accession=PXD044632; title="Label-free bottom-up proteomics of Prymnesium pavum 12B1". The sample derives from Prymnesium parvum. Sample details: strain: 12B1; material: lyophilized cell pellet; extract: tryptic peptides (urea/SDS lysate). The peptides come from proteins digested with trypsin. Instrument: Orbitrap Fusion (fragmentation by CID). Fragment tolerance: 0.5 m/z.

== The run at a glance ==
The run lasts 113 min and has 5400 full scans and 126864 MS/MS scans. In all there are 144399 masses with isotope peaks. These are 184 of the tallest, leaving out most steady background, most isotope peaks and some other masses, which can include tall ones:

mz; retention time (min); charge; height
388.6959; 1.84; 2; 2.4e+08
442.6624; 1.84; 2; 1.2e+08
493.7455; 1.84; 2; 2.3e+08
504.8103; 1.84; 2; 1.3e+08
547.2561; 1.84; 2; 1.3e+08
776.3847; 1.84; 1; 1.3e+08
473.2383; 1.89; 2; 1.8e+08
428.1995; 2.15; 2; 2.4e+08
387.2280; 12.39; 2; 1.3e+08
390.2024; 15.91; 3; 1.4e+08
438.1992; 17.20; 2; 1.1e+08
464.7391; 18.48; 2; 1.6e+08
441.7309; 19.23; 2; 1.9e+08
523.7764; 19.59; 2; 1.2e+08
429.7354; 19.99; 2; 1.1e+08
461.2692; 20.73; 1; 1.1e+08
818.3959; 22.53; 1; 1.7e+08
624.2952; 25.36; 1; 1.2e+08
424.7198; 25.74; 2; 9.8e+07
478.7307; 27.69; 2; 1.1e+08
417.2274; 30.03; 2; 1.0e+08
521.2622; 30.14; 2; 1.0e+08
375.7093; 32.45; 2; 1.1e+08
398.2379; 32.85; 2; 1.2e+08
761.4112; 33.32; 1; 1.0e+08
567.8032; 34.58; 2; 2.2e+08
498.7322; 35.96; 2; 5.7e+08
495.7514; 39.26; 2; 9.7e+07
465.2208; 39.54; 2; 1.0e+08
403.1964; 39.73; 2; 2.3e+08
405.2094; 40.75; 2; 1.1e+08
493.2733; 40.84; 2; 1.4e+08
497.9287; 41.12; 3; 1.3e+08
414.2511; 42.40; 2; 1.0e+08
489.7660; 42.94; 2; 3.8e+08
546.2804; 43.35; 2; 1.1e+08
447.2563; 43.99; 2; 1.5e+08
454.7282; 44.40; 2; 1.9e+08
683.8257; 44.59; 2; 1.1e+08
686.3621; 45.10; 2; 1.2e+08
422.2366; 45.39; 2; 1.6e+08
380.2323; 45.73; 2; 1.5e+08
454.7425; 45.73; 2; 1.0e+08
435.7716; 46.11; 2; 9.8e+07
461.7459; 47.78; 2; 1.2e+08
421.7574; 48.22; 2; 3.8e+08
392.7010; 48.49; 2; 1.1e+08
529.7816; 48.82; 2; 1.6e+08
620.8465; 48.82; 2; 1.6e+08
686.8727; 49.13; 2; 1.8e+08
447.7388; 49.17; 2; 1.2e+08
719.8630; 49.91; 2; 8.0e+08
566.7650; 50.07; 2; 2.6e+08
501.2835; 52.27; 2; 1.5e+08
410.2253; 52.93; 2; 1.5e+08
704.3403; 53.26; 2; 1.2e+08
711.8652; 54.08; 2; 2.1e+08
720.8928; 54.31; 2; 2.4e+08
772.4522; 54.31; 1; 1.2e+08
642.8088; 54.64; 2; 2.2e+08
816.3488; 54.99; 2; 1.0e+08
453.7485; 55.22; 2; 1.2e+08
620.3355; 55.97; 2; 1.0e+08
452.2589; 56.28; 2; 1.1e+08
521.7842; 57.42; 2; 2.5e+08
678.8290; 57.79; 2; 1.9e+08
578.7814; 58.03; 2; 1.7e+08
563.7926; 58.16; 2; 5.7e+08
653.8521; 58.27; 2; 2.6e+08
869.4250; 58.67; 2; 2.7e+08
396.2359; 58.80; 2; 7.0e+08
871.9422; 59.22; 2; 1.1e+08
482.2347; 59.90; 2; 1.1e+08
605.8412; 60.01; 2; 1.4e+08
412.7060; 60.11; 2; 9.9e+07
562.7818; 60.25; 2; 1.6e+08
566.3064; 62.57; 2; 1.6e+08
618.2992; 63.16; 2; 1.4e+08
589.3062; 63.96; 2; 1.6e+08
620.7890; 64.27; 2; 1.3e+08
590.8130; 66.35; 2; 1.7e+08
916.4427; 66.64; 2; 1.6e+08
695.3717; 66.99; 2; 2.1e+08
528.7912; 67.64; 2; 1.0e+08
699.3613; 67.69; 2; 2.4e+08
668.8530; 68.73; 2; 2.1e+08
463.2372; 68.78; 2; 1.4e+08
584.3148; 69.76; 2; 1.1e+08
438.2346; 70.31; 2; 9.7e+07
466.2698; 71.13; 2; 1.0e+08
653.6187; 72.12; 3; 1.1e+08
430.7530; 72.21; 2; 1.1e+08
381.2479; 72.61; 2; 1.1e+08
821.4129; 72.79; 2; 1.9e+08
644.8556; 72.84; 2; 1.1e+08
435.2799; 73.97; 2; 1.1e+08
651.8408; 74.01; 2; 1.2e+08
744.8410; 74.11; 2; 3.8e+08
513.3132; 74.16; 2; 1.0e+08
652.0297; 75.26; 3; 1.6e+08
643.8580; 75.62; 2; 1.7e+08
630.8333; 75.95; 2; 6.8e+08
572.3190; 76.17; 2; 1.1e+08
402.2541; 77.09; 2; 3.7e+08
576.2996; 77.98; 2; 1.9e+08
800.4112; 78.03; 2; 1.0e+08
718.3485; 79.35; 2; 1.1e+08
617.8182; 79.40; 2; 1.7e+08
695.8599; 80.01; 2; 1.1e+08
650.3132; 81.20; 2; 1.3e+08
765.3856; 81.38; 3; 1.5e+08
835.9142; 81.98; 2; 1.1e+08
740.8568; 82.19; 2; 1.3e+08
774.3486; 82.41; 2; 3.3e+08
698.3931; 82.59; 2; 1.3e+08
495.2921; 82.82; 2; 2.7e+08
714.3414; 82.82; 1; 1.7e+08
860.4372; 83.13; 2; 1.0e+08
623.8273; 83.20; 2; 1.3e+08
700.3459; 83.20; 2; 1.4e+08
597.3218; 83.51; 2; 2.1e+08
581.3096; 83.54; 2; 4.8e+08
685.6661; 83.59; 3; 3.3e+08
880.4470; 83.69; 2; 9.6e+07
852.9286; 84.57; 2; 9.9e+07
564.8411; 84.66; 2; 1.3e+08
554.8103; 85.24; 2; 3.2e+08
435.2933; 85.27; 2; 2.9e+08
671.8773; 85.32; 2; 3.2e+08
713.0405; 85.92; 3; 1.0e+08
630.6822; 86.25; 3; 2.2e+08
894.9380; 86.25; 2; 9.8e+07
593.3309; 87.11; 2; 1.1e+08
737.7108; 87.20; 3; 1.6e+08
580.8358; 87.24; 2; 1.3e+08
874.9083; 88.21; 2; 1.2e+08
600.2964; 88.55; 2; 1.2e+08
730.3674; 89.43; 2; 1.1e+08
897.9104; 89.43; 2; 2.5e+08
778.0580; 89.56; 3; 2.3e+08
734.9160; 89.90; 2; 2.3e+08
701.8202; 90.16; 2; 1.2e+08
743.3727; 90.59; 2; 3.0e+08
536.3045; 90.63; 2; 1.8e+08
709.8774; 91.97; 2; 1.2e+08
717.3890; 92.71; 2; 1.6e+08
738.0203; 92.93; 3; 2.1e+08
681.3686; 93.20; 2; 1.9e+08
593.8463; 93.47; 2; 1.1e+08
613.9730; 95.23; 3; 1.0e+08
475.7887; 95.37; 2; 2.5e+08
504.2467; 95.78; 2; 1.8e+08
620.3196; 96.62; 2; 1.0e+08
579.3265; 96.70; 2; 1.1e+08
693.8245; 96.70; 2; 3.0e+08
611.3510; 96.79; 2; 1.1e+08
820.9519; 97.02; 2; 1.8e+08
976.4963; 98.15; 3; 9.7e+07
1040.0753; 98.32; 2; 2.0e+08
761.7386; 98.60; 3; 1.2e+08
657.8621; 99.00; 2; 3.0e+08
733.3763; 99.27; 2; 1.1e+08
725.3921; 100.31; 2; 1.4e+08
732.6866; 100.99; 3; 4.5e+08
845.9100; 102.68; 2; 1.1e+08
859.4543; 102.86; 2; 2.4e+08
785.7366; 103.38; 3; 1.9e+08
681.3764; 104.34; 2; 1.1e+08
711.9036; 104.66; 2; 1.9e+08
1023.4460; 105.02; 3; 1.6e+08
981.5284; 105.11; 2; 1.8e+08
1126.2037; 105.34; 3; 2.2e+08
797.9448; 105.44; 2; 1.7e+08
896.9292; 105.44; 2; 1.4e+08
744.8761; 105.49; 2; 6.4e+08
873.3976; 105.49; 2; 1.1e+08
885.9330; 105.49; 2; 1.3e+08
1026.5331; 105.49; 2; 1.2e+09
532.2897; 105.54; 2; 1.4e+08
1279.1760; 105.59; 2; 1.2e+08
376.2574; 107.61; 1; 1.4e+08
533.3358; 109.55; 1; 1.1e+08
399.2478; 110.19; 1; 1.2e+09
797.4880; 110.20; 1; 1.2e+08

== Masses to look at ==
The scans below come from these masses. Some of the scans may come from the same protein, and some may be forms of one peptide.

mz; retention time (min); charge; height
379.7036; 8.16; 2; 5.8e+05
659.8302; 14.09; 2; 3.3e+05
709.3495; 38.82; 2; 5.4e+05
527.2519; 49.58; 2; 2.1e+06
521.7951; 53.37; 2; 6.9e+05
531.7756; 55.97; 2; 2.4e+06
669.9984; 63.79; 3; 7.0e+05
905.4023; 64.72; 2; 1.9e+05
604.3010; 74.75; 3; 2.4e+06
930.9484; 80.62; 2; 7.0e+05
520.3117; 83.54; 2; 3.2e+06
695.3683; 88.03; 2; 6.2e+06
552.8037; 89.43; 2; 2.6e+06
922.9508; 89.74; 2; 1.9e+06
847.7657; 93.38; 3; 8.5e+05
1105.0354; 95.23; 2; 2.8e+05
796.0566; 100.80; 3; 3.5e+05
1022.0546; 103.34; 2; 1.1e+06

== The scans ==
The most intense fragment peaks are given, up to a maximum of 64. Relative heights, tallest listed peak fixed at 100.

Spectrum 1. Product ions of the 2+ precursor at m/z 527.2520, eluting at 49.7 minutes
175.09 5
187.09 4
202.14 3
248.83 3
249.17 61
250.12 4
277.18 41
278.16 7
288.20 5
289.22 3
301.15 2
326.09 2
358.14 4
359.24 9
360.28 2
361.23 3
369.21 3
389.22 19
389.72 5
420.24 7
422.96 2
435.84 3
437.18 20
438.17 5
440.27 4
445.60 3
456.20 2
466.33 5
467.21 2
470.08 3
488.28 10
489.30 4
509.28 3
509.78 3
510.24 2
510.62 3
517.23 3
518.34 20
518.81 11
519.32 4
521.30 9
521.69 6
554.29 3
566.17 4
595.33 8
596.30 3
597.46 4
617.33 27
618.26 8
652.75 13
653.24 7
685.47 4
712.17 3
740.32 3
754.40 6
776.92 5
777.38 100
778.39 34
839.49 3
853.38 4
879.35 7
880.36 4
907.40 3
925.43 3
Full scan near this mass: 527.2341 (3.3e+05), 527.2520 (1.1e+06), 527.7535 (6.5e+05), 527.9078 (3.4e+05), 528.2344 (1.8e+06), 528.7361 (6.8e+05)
What each peak is: 175.09 [y1]; 249.17 [a2]; 277.18 [b2]; 288.20 [y2]; 359.24 [y3]; 360.28 [y3 iso1]; 389.22 [y6++]; 437.18 [b3]; 438.17 [b3 iso1]; 488.28 [y4]; 489.30 [y4 iso1]; 518.34 [precursor-H2O++]; 566.17 [b4]; 617.33 [y5]; 618.26 [y5 iso1]; 777.38 [y6]; 778.39 [y6 iso1]; 879.35 [b7]; 880.36 [b7 iso1]
Hits: {"YLC[Carbamidomethyl]EEAIR": "99%"}
Source protein: Mg-protoporphyrin IX chelatase (AB1Y20_000090, A0AB34K4W5)

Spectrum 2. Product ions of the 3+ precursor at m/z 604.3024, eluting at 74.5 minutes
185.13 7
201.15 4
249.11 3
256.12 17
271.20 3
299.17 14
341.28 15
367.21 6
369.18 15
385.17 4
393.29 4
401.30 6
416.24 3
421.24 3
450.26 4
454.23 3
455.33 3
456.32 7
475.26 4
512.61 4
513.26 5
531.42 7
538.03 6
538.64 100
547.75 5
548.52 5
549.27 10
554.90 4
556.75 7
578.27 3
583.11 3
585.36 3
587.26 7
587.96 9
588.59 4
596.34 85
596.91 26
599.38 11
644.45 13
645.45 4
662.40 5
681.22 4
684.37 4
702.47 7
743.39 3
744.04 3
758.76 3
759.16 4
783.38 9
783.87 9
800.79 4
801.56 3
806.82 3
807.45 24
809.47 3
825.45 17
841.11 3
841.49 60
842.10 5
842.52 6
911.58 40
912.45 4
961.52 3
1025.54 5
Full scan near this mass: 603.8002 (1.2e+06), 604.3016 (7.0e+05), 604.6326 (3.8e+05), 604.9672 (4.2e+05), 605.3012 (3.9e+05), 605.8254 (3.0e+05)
What each peak is: nothing assigned
Hits: unidentified

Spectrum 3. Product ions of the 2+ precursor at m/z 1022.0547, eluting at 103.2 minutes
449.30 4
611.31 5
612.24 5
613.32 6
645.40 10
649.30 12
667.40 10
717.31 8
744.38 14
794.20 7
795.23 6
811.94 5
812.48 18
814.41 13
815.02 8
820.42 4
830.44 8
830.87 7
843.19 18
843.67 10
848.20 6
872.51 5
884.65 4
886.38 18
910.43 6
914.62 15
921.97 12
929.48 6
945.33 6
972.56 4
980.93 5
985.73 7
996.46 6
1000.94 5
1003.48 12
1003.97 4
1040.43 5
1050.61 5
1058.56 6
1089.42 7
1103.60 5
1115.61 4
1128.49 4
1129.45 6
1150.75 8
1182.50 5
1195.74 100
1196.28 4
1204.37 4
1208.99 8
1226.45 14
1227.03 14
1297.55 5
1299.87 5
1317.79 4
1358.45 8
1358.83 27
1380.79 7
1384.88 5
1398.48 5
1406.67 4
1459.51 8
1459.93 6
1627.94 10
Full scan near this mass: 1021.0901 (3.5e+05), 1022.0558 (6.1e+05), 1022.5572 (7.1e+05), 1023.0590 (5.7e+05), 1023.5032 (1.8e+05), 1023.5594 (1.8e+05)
What each peak is: 645.40 [y6]; 667.40 [b8-H2O]; 744.38 [y7]; 814.41 [y16++]; 820.42 [a9]; 830.44 [b9-H2O]; 843.19 [y17++]; 843.67 [y8]; 886.38 [y18++]; 914.62 [y9]; 921.97 [y19++]; 945.33 [b10]; 985.73 [y10]; 1040.43 [b11-H2O]; 1058.56 [b11]; 1129.45 [b12]; 1195.74 [y12]; 1299.87 [b14]; 1358.83 [y13]; 1380.79 [b15-H2O]; 1459.93 [y14]; 1627.94 [y16]
Hits: {"SIASGPATYPLAAVVGQEAIK": "99%"}
Source protein: Mg-protoporphyrin IX chelatase (AB1Y20_000090, A0AB34K4W5)

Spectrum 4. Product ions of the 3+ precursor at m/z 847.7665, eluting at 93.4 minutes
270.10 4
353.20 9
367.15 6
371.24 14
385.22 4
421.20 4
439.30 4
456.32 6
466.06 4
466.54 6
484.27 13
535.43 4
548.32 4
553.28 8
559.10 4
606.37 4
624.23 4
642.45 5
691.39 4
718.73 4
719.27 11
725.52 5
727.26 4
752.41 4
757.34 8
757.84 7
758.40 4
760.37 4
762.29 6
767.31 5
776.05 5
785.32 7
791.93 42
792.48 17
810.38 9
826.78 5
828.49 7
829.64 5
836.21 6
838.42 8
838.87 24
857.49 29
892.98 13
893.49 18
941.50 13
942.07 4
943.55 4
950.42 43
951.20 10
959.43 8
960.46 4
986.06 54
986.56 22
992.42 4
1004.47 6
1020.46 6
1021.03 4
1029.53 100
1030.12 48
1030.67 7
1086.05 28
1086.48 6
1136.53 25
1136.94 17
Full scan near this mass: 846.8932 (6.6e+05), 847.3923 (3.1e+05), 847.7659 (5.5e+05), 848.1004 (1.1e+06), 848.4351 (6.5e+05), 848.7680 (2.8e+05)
What each peak is: 270.10 [b3]; 353.20 [b4-H2O]; 371.24 [b4]; 385.22 [y3-NH3]; 484.27 [b5]; 553.28 [b6-H2O]; 642.45 [b7]; 757.34 [b8]; 791.93 [y13++]; 810.38 [b9-H2O or y22+++]; 828.49 [b9]; 829.64 [b9 iso1]; 857.49 [y14++]; 892.98 [y15++]; 941.50 [b10-H2O or y16-H2O++]; 950.42 [y16++]; 959.43 [b10]; 960.46 [b10 iso1]; 986.06 [y17++]; 1029.53 [y18++]; 1086.05 [y19++]; 1136.53 [y20++]
Hits: {"IGVTLSADAMPLDQEERLEAVQR": "90%"}
Source protein: Mg-protoporphyrin IX chelatase (AB1Y20_000090, A0AB34K4W5)

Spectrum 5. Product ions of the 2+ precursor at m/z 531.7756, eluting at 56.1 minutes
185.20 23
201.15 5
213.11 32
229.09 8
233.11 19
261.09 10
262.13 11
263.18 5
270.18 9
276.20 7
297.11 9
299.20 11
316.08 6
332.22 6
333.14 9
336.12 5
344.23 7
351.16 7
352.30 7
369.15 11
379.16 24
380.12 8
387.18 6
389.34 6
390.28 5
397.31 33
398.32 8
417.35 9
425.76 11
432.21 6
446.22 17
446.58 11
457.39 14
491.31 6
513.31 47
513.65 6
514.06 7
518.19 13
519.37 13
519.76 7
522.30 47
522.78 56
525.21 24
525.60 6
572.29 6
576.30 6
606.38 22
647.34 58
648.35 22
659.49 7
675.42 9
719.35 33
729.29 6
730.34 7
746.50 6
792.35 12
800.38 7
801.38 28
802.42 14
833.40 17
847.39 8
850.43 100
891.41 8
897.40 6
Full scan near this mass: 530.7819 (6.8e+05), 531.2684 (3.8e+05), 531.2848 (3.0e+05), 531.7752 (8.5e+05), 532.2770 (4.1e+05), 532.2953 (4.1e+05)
What each peak is: 185.20 [a2]; 213.11 [b2]; 261.09 [y2]; 316.08 [a3]; 344.23 [b3]; 425.76 [y7++]; 457.39 [b4]; 491.31 [y4]; 522.78 [precursor-H2O++]; 572.29 [b5]; 606.38 [y5]; 719.35 [y6]; 833.40 [y7-NH3]; 850.43 [y7]
Hits: {"VLMLDTENK": "99%"}
Source protein: Mg-protoporphyrin IX chelatase (AB1Y20_000090, A0AB34K4W5)

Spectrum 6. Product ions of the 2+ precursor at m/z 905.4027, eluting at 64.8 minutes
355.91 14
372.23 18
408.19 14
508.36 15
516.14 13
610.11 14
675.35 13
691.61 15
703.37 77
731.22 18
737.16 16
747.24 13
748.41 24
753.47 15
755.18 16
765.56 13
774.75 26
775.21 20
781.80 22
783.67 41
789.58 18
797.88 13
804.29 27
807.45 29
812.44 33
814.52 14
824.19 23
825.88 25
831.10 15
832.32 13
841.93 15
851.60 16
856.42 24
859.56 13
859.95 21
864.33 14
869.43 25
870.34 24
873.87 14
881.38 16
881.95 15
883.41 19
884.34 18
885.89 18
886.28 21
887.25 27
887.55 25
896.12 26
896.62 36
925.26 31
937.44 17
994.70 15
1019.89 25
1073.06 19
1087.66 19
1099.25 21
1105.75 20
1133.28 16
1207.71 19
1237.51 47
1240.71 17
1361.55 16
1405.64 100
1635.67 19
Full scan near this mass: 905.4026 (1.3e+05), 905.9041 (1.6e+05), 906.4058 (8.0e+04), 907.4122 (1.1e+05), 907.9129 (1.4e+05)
What each peak is: 703.37 [y15++]; 731.22 [a8]; 789.58 [y9]; 812.44 [y17++]; 896.62 [precursor-H2O++]; 1237.51 [y13]; 1405.64 [y15]; 1635.67 [b18]
Hits: {"VSFAPADAM[Oxidation]DADGAASAAR": "90%"}
Source protein: Peroxin-7 (AB1Y20_013944, A0AB34IGY0)

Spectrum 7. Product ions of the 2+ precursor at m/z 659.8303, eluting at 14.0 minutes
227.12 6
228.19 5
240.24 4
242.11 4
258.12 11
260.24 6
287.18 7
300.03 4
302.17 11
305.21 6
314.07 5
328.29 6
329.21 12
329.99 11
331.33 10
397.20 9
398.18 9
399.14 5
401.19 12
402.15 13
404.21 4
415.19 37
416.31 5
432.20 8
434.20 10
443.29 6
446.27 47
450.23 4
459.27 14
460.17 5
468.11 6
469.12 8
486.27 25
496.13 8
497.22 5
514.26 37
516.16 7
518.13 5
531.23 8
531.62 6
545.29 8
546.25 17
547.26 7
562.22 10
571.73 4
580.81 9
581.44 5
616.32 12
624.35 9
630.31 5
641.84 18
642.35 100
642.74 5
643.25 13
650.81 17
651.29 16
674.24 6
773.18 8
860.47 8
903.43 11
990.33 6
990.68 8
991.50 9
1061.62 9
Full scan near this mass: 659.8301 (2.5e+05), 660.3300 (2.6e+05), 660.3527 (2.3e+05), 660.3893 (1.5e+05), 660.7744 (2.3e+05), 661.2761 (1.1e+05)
What each peak is: 240.24 [b3-H2O]; 258.12 [b3]; 287.18 [y3-H2O]; 305.21 [y3]; 329.21 [b4]; 398.18 [b5-H2O]; 402.15 [y4]; 459.27 [y5]; 460.17 [y5 iso1]; 531.23 [y11++]; 546.25 [y6]; 547.26 [y6 iso1]; 580.81 [y12++]; 616.32 [y13++]; 650.81 [precursor-H2O++]; 674.24 [y7]; 860.47 [b9]; 903.43 [y9]; 1061.62 [y11]
Hits: {"SAVASTQQSGPSAK": "99%"}
Source protein: DDT domain-containing protein (AB1Y20_002523, A0AB34J997)

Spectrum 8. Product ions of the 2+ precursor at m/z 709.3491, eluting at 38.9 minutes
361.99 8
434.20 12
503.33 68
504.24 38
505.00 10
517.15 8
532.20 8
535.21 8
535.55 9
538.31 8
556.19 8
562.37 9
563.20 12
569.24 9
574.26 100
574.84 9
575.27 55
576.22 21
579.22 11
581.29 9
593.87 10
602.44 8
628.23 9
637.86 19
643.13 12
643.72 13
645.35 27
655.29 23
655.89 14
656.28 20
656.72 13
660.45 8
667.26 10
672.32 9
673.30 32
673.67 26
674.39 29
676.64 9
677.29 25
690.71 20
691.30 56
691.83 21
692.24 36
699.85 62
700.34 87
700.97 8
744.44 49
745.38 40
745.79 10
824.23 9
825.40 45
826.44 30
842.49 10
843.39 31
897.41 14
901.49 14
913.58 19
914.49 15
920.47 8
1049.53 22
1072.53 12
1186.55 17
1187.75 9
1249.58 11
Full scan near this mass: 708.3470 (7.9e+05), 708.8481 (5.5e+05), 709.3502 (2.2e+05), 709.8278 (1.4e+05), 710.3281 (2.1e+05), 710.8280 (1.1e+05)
What each peak is: nothing assigned
Hits: unknown

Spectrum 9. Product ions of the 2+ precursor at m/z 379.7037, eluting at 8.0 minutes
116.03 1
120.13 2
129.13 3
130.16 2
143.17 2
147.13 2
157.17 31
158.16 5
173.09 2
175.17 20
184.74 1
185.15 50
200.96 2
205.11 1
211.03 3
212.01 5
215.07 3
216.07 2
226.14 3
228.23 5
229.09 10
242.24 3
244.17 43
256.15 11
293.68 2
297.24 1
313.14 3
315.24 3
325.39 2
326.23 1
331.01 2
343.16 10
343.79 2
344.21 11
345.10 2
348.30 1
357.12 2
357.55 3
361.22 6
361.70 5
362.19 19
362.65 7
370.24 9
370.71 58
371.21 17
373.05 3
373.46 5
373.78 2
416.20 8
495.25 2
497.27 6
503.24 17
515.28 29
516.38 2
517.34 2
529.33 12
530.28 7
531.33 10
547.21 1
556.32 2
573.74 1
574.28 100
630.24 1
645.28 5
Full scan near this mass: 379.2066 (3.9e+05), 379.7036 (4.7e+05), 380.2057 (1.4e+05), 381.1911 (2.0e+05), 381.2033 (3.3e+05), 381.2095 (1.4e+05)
What each peak is: 129.13 [y1-H2O]; 157.17 [a2]; 185.15 [b2]; 226.14 [y2-H2O]; 228.23 [a3]; 244.17 [y2]; 256.15 [b3]; 315.24 [a4]; 343.16 [b4]; 344.21 [y7++]; 370.71 [precursor-H2O++]; 416.20 [y4]; 497.27 [b6-H2O]; 503.24 [y5]; 515.28 [b6]; 516.38 [b6 iso1]; 574.28 [y6]
Hits: {"ALASGDPK": "99%"}
Source protein: Mg-protoporphyrin IX chelatase (AB1Y20_000090, A0AB34K4W5)

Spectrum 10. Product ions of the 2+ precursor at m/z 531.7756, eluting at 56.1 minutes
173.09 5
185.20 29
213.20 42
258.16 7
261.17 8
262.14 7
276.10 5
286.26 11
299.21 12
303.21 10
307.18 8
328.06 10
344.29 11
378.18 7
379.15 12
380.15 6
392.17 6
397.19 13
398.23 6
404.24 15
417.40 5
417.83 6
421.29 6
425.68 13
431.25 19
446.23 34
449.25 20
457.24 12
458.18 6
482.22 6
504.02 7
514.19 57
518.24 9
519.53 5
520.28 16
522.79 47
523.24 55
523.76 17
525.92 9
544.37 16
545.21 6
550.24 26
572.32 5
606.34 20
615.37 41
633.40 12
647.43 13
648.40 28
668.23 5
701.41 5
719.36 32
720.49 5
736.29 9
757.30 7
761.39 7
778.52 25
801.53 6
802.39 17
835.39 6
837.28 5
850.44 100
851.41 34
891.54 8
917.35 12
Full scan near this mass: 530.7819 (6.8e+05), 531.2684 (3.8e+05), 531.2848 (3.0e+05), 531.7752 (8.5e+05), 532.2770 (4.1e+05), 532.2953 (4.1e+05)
Same precursor as scan 5 and at about the same time. The peaks in common include scan 5's b3, b4, b5, y2, y5, y6, y7 and y7++.
What each peak is: 185.20 [a2]; 213.20 [b2]; 261.17 [y2]; 344.29 [b3]; 425.68 [y7++]; 457.24 [b4]; 523.24 [precursor-H2O++]; 544.37 [a5]; 572.32 [b5]; 606.34 [y5]; 701.41 [y6-H2O]; 719.36 [y6]; 720.49 [y6 iso1]; 802.39 [b7]; 850.44 [y7]; 851.41 [y7 iso1]
Hits: {"VLMLDTENK": "98%"}
Source protein: Mg-protoporphyrin IX chelatase (AB1Y20_000090, A0AB34K4W5)

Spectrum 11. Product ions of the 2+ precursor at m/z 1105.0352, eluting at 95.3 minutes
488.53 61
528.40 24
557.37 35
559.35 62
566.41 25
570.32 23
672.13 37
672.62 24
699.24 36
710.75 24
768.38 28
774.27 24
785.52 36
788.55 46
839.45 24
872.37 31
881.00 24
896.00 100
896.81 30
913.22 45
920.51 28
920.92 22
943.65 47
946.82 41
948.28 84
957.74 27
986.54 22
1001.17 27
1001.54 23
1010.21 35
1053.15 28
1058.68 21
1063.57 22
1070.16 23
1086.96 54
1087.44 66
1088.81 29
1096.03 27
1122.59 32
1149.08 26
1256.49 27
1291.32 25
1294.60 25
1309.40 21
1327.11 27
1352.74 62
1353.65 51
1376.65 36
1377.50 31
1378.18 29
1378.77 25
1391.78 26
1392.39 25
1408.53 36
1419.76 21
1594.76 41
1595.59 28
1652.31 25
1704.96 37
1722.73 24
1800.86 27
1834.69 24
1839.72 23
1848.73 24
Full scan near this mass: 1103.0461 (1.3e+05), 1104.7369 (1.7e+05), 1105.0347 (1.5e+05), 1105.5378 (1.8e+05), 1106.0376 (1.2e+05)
What each peak is: 488.53 [y4]; 559.35 [y5]; 672.13 [b8 or y6]; 768.38 [y7-NH3]; 785.52 [y7]; 839.45 [b10-H2O]; 872.37 [y8]; 1001.54 [y9]; 1096.03 [precursor-H2O++]; 1352.74 [y12]; 1353.65 [y12 iso1]; 1594.76 [y15]; 1595.59 [y15 iso1]; 1722.73 [y17]; 1834.69 [b19]
Hits: {"EAQTGGAGGQSTYESLLALEAR": "99%"}
Source protein: Lycopene beta-cyclase (AB1Y20_013262, A0AB34IKQ5)

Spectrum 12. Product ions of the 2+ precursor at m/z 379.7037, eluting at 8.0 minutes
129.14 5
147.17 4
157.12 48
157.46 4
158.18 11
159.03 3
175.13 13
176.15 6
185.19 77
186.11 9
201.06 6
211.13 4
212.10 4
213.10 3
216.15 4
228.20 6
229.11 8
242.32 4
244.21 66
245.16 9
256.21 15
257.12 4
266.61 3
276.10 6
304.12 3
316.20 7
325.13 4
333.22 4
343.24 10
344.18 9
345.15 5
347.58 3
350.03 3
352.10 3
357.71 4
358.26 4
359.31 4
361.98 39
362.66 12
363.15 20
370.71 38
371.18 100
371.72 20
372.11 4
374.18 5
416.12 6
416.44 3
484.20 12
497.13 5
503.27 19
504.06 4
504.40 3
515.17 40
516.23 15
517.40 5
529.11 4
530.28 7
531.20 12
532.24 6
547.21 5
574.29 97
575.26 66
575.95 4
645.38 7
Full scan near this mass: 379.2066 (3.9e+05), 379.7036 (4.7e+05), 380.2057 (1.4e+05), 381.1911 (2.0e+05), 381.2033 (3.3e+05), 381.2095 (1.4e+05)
Same precursor as scan 9 and at about the same time. The peaks in common include scan 9's b2, b3, b4, b6, y2, y5 and y6.
What each peak is: 129.14 [y1-H2O]; 147.17 [y1]; 157.12 [a2]; 185.19 [b2]; 228.20 [a3]; 244.21 [y2]; 256.21 [b3]; 325.13 [b4-H2O]; 343.24 [b4]; 359.31 [y3]; 370.71 [precursor-H2O++]; 503.27 [y5]; 515.17 [b6]; 516.23 [b6 iso1]; 574.29 [y6]
Hits: {"ALASGDPK": "99%"}
Source protein: Mg-protoporphyrin IX chelatase (AB1Y20_000090, A0AB34K4W5)

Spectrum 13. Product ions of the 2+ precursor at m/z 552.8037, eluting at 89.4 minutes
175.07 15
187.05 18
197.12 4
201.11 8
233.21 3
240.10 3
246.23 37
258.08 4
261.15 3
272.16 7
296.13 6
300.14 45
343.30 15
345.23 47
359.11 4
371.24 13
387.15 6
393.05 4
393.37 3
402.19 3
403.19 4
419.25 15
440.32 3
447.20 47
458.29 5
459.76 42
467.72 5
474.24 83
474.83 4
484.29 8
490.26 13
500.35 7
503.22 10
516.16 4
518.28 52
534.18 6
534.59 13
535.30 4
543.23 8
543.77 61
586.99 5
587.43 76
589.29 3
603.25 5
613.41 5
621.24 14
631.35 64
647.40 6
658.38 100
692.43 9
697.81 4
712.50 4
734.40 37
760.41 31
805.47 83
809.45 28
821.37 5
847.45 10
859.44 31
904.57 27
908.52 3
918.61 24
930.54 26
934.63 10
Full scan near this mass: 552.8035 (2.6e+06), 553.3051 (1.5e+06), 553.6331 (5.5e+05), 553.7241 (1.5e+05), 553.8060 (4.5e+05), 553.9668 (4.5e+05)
What each peak is: 175.07 [y1]; 187.05 [b2]; 246.23 [y2]; 272.16 [a3]; 300.14 [b3]; 345.23 [y3]; 419.25 [a4]; 447.20 [b4]; 459.76 [y8++]; 474.24 [y4]; 490.26 [a5]; 500.35 [b5-H2O]; 518.28 [b5]; 543.77 [precursor-H2O++]; 587.43 [y5]; 613.41 [b6-H2O]; 631.35 [b6]; 658.38 [y6]; 760.41 [b7]; 805.47 [y7]; 859.44 [b8]; 918.61 [y8]; 930.54 [b9]
Hits: {"GELFALEVAR": "99%"}
Source protein: Mg-protoporphyrin IX chelatase (AB1Y20_000090, A0AB34K4W5)

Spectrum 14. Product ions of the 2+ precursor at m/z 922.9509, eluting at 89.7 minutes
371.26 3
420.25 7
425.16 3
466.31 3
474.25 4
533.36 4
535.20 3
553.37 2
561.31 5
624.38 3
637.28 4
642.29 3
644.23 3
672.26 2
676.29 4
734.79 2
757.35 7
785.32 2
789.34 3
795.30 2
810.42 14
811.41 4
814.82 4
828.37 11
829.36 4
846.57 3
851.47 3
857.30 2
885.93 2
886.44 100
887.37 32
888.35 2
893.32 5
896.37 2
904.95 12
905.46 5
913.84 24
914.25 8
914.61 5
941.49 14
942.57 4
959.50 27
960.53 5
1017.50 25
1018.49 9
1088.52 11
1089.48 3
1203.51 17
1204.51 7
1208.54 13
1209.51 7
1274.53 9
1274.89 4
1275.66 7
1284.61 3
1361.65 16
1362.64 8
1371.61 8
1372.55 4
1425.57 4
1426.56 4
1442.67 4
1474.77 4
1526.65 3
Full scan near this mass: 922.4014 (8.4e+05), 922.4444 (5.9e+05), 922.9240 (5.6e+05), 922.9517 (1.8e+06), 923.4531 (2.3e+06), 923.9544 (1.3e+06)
Relative to scan 4, this peptide measures about 696.39 Da lighter. Recurring here: that scan's b4, b7, b8, b9 and b10.
What each peak is: 371.26 [b4]; 466.31 [b5-H2O]; 553.37 [b6-H2O]; 561.31 [y4]; 624.38 [b7-H2O]; 642.29 [b7]; 676.29 [y5]; 757.35 [b8]; 789.34 [y6]; 810.42 [b9-H2O]; 811.41 [b9-H2O iso1]; 828.37 [b9]; 829.36 [b9 iso1]; 886.44 [y7]; 887.37 [y7 iso1]; 913.84 [precursor-H2O++]; 941.49 [b10-H2O]; 942.57 [b10-H2O iso1]; 959.50 [b10]; 960.53 [b10 iso1]; 1017.50 [y8]; 1018.49 [y8 iso1]; 1088.52 [y9]; 1089.48 [y9 iso1]; 1203.51 [y10]; 1204.51 [y10 iso1]; 1274.53 [y11]; 1284.61 [b13]; 1361.65 [y12]; 1362.64 [y12 iso1]; 1474.77 [y13]
Hits: {"IGVTLSADAMPLDQEER": "99%"}
Source protein: Mg-protoporphyrin IX chelatase (AB1Y20_000090, A0AB34K4W5)

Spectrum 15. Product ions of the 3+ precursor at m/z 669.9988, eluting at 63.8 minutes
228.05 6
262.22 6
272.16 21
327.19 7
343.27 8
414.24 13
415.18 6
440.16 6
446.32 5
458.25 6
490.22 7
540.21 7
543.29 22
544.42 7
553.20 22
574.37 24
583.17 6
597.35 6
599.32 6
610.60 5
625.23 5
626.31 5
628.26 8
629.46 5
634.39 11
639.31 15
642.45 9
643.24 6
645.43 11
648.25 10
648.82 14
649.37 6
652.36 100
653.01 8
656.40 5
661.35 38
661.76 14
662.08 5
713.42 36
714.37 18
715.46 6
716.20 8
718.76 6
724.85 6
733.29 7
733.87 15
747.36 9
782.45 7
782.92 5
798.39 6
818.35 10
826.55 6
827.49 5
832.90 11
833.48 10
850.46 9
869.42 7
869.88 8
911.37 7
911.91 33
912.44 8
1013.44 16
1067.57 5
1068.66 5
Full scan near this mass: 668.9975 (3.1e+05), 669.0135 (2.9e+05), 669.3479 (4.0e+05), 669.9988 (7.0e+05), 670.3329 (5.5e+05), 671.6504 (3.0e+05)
What each peak is: 272.16 [y2]; 327.19 [b4-H2O]; 343.27 [y3]; 414.24 [y4]; 446.32 [b5]; 543.29 [y5 or b6]; 639.31 [y6-NH3 or b13-H2O++]; 648.25 [b13++]; 652.36 [a7]; 656.40 [y6]; 713.42 [y7]; 714.37 [y7 iso1]; 826.55 [y8]; 832.90 [y16++]; 833.48 [b17++]; 911.91 [y18++]; 1067.57 [y10-H2O]
Hits: {"SVSATPHEGGC[Carbamidomethyl]VLGIEAAPR": "99%"}
Source protein: Peroxin-7 (AB1Y20_013944, A0AB34IGY0)

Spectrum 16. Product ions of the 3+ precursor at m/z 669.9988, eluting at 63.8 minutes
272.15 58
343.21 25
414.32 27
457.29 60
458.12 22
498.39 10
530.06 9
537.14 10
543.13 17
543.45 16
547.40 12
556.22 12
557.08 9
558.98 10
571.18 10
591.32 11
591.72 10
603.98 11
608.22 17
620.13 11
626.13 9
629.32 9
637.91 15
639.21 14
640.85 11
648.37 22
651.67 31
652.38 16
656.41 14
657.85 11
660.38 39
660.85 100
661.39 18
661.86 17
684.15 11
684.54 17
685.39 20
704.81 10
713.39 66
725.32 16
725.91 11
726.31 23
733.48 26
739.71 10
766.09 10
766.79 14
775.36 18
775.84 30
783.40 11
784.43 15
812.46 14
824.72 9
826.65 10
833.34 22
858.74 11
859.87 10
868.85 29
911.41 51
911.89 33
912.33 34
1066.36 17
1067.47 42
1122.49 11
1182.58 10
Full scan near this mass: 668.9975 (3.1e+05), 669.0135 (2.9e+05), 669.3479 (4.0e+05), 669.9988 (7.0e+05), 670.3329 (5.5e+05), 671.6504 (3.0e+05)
Same precursor as scan 15 and at about the same time. The peaks in common include scan 15's b13++, b17++, y2, y3, y4, y6, y7 and y8.
What each peak is: 272.15 [y2]; 343.21 [y3]; 414.32 [y4]; 608.22 [y18+++]; 648.37 [b13++]; 656.41 [y6]; 713.39 [y7]; 733.48 [y14++ or b15++]; 826.65 [y8]; 833.34 [b17++]; 868.85 [b18++]; 911.41 [y18++]; 1182.58 [b12]
Hits: {"SVSATPHEGGC[Carbamidomethyl]VLGIEAAPR": "99%"}
Source protein: Peroxin-7 (AB1Y20_013944, A0AB34IGY0)

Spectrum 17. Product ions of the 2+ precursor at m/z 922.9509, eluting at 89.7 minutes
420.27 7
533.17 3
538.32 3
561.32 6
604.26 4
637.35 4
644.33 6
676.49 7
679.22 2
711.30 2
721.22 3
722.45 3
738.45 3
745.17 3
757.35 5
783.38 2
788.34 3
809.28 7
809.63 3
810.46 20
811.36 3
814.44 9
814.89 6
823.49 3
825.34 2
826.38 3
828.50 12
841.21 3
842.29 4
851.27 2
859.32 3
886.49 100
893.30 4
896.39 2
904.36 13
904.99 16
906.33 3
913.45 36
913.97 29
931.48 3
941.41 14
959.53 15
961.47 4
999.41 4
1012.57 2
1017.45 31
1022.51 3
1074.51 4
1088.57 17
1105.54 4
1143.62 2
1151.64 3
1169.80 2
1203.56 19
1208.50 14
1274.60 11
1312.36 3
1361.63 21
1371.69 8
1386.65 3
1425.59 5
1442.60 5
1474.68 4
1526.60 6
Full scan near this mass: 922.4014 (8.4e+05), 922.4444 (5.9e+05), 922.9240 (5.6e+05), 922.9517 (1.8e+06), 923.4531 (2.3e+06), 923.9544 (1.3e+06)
The same precursor as scan 14 and at about the same time. Shared peaks include that scan's y4, y7, y8, y9, y10, y11, y12 and y13.
What each peak is: 561.32 [y4]; 757.35 [b8]; 810.46 [b9-H2O]; 811.36 [b9-H2O iso1]; 828.50 [b9]; 886.49 [y7]; 913.45 [precursor-H2O++]; 941.41 [b10-H2O]; 959.53 [b10]; 999.41 [y8-H2O]; 1017.45 [y8]; 1088.57 [y9]; 1151.64 [b12-H2O]; 1169.80 [b12]; 1203.56 [y10]; 1274.60 [y11]; 1361.63 [y12]; 1474.68 [y13]
Hits: {"IGVTLSADAMPLDQEER": "99%"}
Source protein: Mg-protoporphyrin IX chelatase (AB1Y20_000090, A0AB34K4W5)

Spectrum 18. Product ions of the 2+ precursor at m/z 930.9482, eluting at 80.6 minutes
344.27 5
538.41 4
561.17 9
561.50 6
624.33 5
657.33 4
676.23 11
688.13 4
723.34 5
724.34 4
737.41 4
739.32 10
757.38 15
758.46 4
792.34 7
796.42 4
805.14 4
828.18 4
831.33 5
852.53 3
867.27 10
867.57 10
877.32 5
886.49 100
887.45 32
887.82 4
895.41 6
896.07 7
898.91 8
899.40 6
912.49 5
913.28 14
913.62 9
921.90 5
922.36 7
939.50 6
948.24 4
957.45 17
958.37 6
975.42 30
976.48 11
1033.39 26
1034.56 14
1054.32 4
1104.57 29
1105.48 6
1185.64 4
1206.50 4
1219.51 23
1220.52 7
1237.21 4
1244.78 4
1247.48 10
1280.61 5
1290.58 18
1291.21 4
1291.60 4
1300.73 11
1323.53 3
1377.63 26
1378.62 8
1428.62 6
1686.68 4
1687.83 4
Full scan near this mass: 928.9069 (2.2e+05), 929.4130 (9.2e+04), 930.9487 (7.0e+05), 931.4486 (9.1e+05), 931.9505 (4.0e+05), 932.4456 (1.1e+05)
Compared with scan 14, the neutral mass is about 15.99 Da heavier. Shared peaks include scan 14's b8, y4, y5 and y7. Moved by the same mass: scan 14's b10 to 975.42, b13 to 1300.73, y8 to 1033.39, y9 to 1104.57, y10 to 1219.51.
What each peak is: 561.17 [y4]; 624.33 [b7-H2O]; 676.23 [y5]; 739.32 [b8-H2O]; 757.38 [b8]; 758.46 [b8 iso1]; 796.42 [y14++]; 886.49 [y7]; 887.45 [y7 iso1]; 921.90 [precursor-H2O++]; 957.45 [b10-H2O]; 958.37 [b10-H2O iso1]; 975.42 [b10]; 976.48 [b10 iso1]; 1033.39 [y8]; 1034.56 [y8 iso1]; 1104.57 [y9]; 1105.48 [y9 iso1]; 1185.64 [b12]; 1219.51 [y10]; 1220.52 [y10 iso1]; 1290.58 [y11]; 1300.73 [b13]; 1377.63 [y12]; 1378.62 [y12 iso1]; 1428.62 [b14]; 1686.68 [b16]; 1687.83 [b16 iso1]
Hits: {"IGVTLSADAM[Oxidation]PLDQEER": "99%"}
Source protein: Mg-protoporphyrin IX chelatase (AB1Y20_000090, A0AB34K4W5)

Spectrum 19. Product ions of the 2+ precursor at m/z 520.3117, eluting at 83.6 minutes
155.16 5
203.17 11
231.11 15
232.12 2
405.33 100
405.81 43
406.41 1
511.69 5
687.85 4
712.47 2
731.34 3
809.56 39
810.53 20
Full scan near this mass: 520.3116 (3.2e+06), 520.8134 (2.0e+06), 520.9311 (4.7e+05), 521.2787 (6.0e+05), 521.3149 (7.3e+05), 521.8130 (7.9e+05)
What each peak is: 203.17 [a2]; 231.11 [b2]; 405.33 [y7++]; 712.47 [y6]; 809.56 [y7]; 810.53 [y7 iso1]
Hits: {"VMPPIEIIK": "90%"}
Source protein: Mg-protoporphyrin IX chelatase (AB1Y20_000090, A0AB34K4W5)

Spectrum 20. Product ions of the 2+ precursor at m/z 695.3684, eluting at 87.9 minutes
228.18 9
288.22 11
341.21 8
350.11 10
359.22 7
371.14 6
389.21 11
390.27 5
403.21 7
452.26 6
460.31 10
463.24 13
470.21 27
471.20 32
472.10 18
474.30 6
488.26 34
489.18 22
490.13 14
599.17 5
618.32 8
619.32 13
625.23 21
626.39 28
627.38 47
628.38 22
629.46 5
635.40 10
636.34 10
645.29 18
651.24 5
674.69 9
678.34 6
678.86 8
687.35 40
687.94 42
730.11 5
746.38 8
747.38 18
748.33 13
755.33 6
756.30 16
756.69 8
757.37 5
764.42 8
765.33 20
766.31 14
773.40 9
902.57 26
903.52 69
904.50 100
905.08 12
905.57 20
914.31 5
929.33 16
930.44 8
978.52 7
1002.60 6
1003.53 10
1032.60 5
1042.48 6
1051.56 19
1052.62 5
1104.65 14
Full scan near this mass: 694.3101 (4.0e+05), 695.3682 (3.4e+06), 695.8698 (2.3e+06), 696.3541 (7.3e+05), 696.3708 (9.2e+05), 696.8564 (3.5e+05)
What each peak is: 228.18 [y2-H2O]; 288.22 [b3]; 341.21 [y3-H2O]; 359.22 [y3]; 371.14 [b4-H2O]; 389.21 [b4]; 460.31 [a5]; 470.21 [b5-H2O]; 488.26 [b5]; 626.39 [y6]; 635.40 [b6]; 687.35 [precursor-NH3++]; 746.38 [b7-H2O]; 755.33 [y7]; 764.42 [b7]; 902.57 [y8]
Hits: {"TGETVFEPGLLAR": "99%"}
Source protein: Mg-protoporphyrin IX chelatase (AB1Y20_000090, A0AB34K4W5)

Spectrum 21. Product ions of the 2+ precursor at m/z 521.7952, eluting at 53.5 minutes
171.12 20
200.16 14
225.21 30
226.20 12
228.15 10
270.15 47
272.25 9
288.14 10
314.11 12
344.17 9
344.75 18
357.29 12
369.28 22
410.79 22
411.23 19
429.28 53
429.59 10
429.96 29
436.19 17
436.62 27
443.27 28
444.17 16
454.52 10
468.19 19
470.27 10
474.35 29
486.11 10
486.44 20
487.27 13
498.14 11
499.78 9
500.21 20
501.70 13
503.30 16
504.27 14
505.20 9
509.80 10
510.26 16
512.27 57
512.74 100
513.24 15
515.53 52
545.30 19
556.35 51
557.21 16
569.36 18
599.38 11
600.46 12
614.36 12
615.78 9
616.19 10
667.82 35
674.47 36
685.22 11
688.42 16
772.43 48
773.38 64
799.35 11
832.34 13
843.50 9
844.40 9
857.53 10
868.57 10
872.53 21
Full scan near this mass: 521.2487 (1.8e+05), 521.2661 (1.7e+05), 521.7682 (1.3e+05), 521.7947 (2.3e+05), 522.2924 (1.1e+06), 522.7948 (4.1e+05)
What each peak is: 171.12 [b2]; 270.15 [b3]; 288.14 [y2]; 369.28 [b4]; 474.35 [y4]; 512.74 [precursor-H2O++]; 545.30 [y5]; 569.36 [b6]; 674.47 [y6]; 773.38 [y7]; 868.57 [b9]; 872.53 [y8]
Hits: {"VAVVEAGELR": "99%"}
Source protein: Lycopene beta-cyclase (AB1Y20_013262, A0AB34IKQ5)

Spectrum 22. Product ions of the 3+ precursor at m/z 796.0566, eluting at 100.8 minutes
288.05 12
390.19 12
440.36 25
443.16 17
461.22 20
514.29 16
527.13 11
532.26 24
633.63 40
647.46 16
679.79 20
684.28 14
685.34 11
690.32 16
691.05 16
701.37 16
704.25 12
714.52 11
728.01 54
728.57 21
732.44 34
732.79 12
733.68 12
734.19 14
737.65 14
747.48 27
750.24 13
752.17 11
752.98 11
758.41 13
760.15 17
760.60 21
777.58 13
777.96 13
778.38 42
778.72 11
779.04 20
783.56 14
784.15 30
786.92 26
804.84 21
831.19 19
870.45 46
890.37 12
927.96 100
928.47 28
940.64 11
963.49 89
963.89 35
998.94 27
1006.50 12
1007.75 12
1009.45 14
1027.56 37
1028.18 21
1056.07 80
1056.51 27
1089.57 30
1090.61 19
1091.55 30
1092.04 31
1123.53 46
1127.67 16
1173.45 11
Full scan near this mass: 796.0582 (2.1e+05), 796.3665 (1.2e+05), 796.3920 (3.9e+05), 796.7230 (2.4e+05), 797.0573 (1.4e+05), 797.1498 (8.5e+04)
What each peak is: 390.19 [b5]; 443.16 [y5 or b6-H2O]; 461.22 [b6]; 514.29 [b7-H2O]; 532.26 [b7]; 633.63 [y12++]; 647.46 [b8]; 691.05 [y13++]; 778.38 [b9]; 804.84 [y15++]; 870.45 [y16++]; 927.96 [y17++]; 940.64 [y9]; 963.49 [y18++]; 998.94 [y19++]; 1006.50 [b11]; 1027.56 [y20++]; 1056.07 [y21++]; 1092.04 [y22++]
Hits: {"GFAGGAADMEVDPLDEIVRPGAAK": "99%"}
Source protein: Ribosomal RNA-processing protein 12-like conserved domain-containing protein (AB1Y20_000664, A0AB34K5F3)

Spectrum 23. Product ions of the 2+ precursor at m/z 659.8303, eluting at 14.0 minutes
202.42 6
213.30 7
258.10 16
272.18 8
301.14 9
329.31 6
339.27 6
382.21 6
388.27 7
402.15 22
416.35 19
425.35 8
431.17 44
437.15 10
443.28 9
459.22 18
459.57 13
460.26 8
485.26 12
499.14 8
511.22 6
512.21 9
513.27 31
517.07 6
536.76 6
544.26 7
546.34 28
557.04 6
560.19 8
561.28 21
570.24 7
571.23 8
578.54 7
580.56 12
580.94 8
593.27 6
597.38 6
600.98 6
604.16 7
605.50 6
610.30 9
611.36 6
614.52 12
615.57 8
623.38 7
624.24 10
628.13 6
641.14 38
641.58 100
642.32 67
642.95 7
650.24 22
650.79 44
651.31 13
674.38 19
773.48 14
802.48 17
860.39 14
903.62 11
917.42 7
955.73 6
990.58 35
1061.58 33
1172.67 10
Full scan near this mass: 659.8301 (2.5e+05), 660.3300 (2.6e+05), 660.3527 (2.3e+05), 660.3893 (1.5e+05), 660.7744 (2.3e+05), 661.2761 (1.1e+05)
The same precursor as scan 7 and at about the same time. The peaks in common include that scan's b9, y4, y5, y6, y7, y9, y11 and y12++.
What each peak is: 258.10 [b3]; 301.14 [a4]; 329.31 [b4]; 388.27 [a5]; 402.15 [y4]; 416.35 [b5]; 459.22 [y5]; 499.14 [b6-H2O]; 546.34 [y6]; 580.94 [y12++]; 650.79 [precursor-H2O++]; 674.38 [y7]; 773.48 [b8]; 802.48 [y8]; 860.39 [b9]; 903.62 [y9]; 917.42 [b10]; 990.58 [y10]; 1061.58 [y11]; 1172.67 [b13]
Hits: {"SAVASTQQSGPSAK": "99%"}
Source protein: DDT domain-containing protein (AB1Y20_002523, A0AB34J997)

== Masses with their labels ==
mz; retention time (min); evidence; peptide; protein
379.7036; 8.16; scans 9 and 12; ALASGDPK; Mg-protoporphyrin IX chelatase (A0AB34K4W5)
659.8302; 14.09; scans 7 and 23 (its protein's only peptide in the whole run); SAVASTQQSGPSAK; DDT domain-containing protein (A0AB34J997) (rests on one peptide)
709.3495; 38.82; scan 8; unknown; -
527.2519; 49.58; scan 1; YLC[Carbamidomethyl]EEAIR; Mg-protoporphyrin IX chelatase (A0AB34K4W5)
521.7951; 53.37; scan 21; VAVVEAGELR; Lycopene beta-cyclase (A0AB34IKQ5)
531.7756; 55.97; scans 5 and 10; VLMLDTENK; Mg-protoporphyrin IX chelatase (A0AB34K4W5)
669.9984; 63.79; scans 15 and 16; SVSATPHEGGC[Carbamidomethyl]VLGIEAAPR; Peroxin-7 (A0AB34IGY0)
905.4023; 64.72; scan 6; VSFAPADAM[Oxidation]DADGAASAAR; Peroxin-7 (A0AB34IGY0)
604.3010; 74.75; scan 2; unknown; -
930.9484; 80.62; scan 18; IGVTLSADAM[Oxidation]PLDQEER; Mg-protoporphyrin IX chelatase (A0AB34K4W5)
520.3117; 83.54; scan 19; VMPPIEIIK; Mg-protoporphyrin IX chelatase (A0AB34K4W5)
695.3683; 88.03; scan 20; TGETVFEPGLLAR; Mg-protoporphyrin IX chelatase (A0AB34K4W5)
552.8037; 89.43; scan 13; GELFALEVAR; Mg-protoporphyrin IX chelatase (A0AB34K4W5)
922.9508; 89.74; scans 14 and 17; IGVTLSADAMPLDQEER; Mg-protoporphyrin IX chelatase (A0AB34K4W5)
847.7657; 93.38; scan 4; IGVTLSADAMPLDQEERLEAVQR; Mg-protoporphyrin IX chelatase (A0AB34K4W5)
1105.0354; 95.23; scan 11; EAQTGGAGGQSTYESLLALEAR; Lycopene beta-cyclase (A0AB34IKQ5)
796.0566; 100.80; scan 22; GFAGGAADMEVDPLDEIVRPGAAK; Ribosomal RNA-processing protein 12-like conserved domain-containing protein (A0AB34K5F3)
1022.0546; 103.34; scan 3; SIASGPATYPLAAVVGQEAIK; Mg-protoporphyrin IX chelatase (A0AB34K4W5)

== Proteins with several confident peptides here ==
- Scans 1, 3, 4, 5, 9, 10, 12, 13, 14, 17, 18, 19 and 20: 9 peptides of Mg-protoporphyrin IX chelatase (AB1Y20_000090, A0AB34K4W5). These scans cover residues 82-102, 137-145, 209-221, 288-310, 355-362, 370-379, 538-545 and 720-728 of its 770 residues.
- Scans 6, 15 and 16: 2 peptides of Peroxin-7 (AB1Y20_013944, A0AB34IGY0). These scans cover residues 71-109 of its 370 residues.
- Scans 11 and 21: 2 peptides of Lycopene beta-cyclase (AB1Y20_013262, A0AB34IKQ5). These scans cover residues 48-69 and 124-133 of its 608 residues.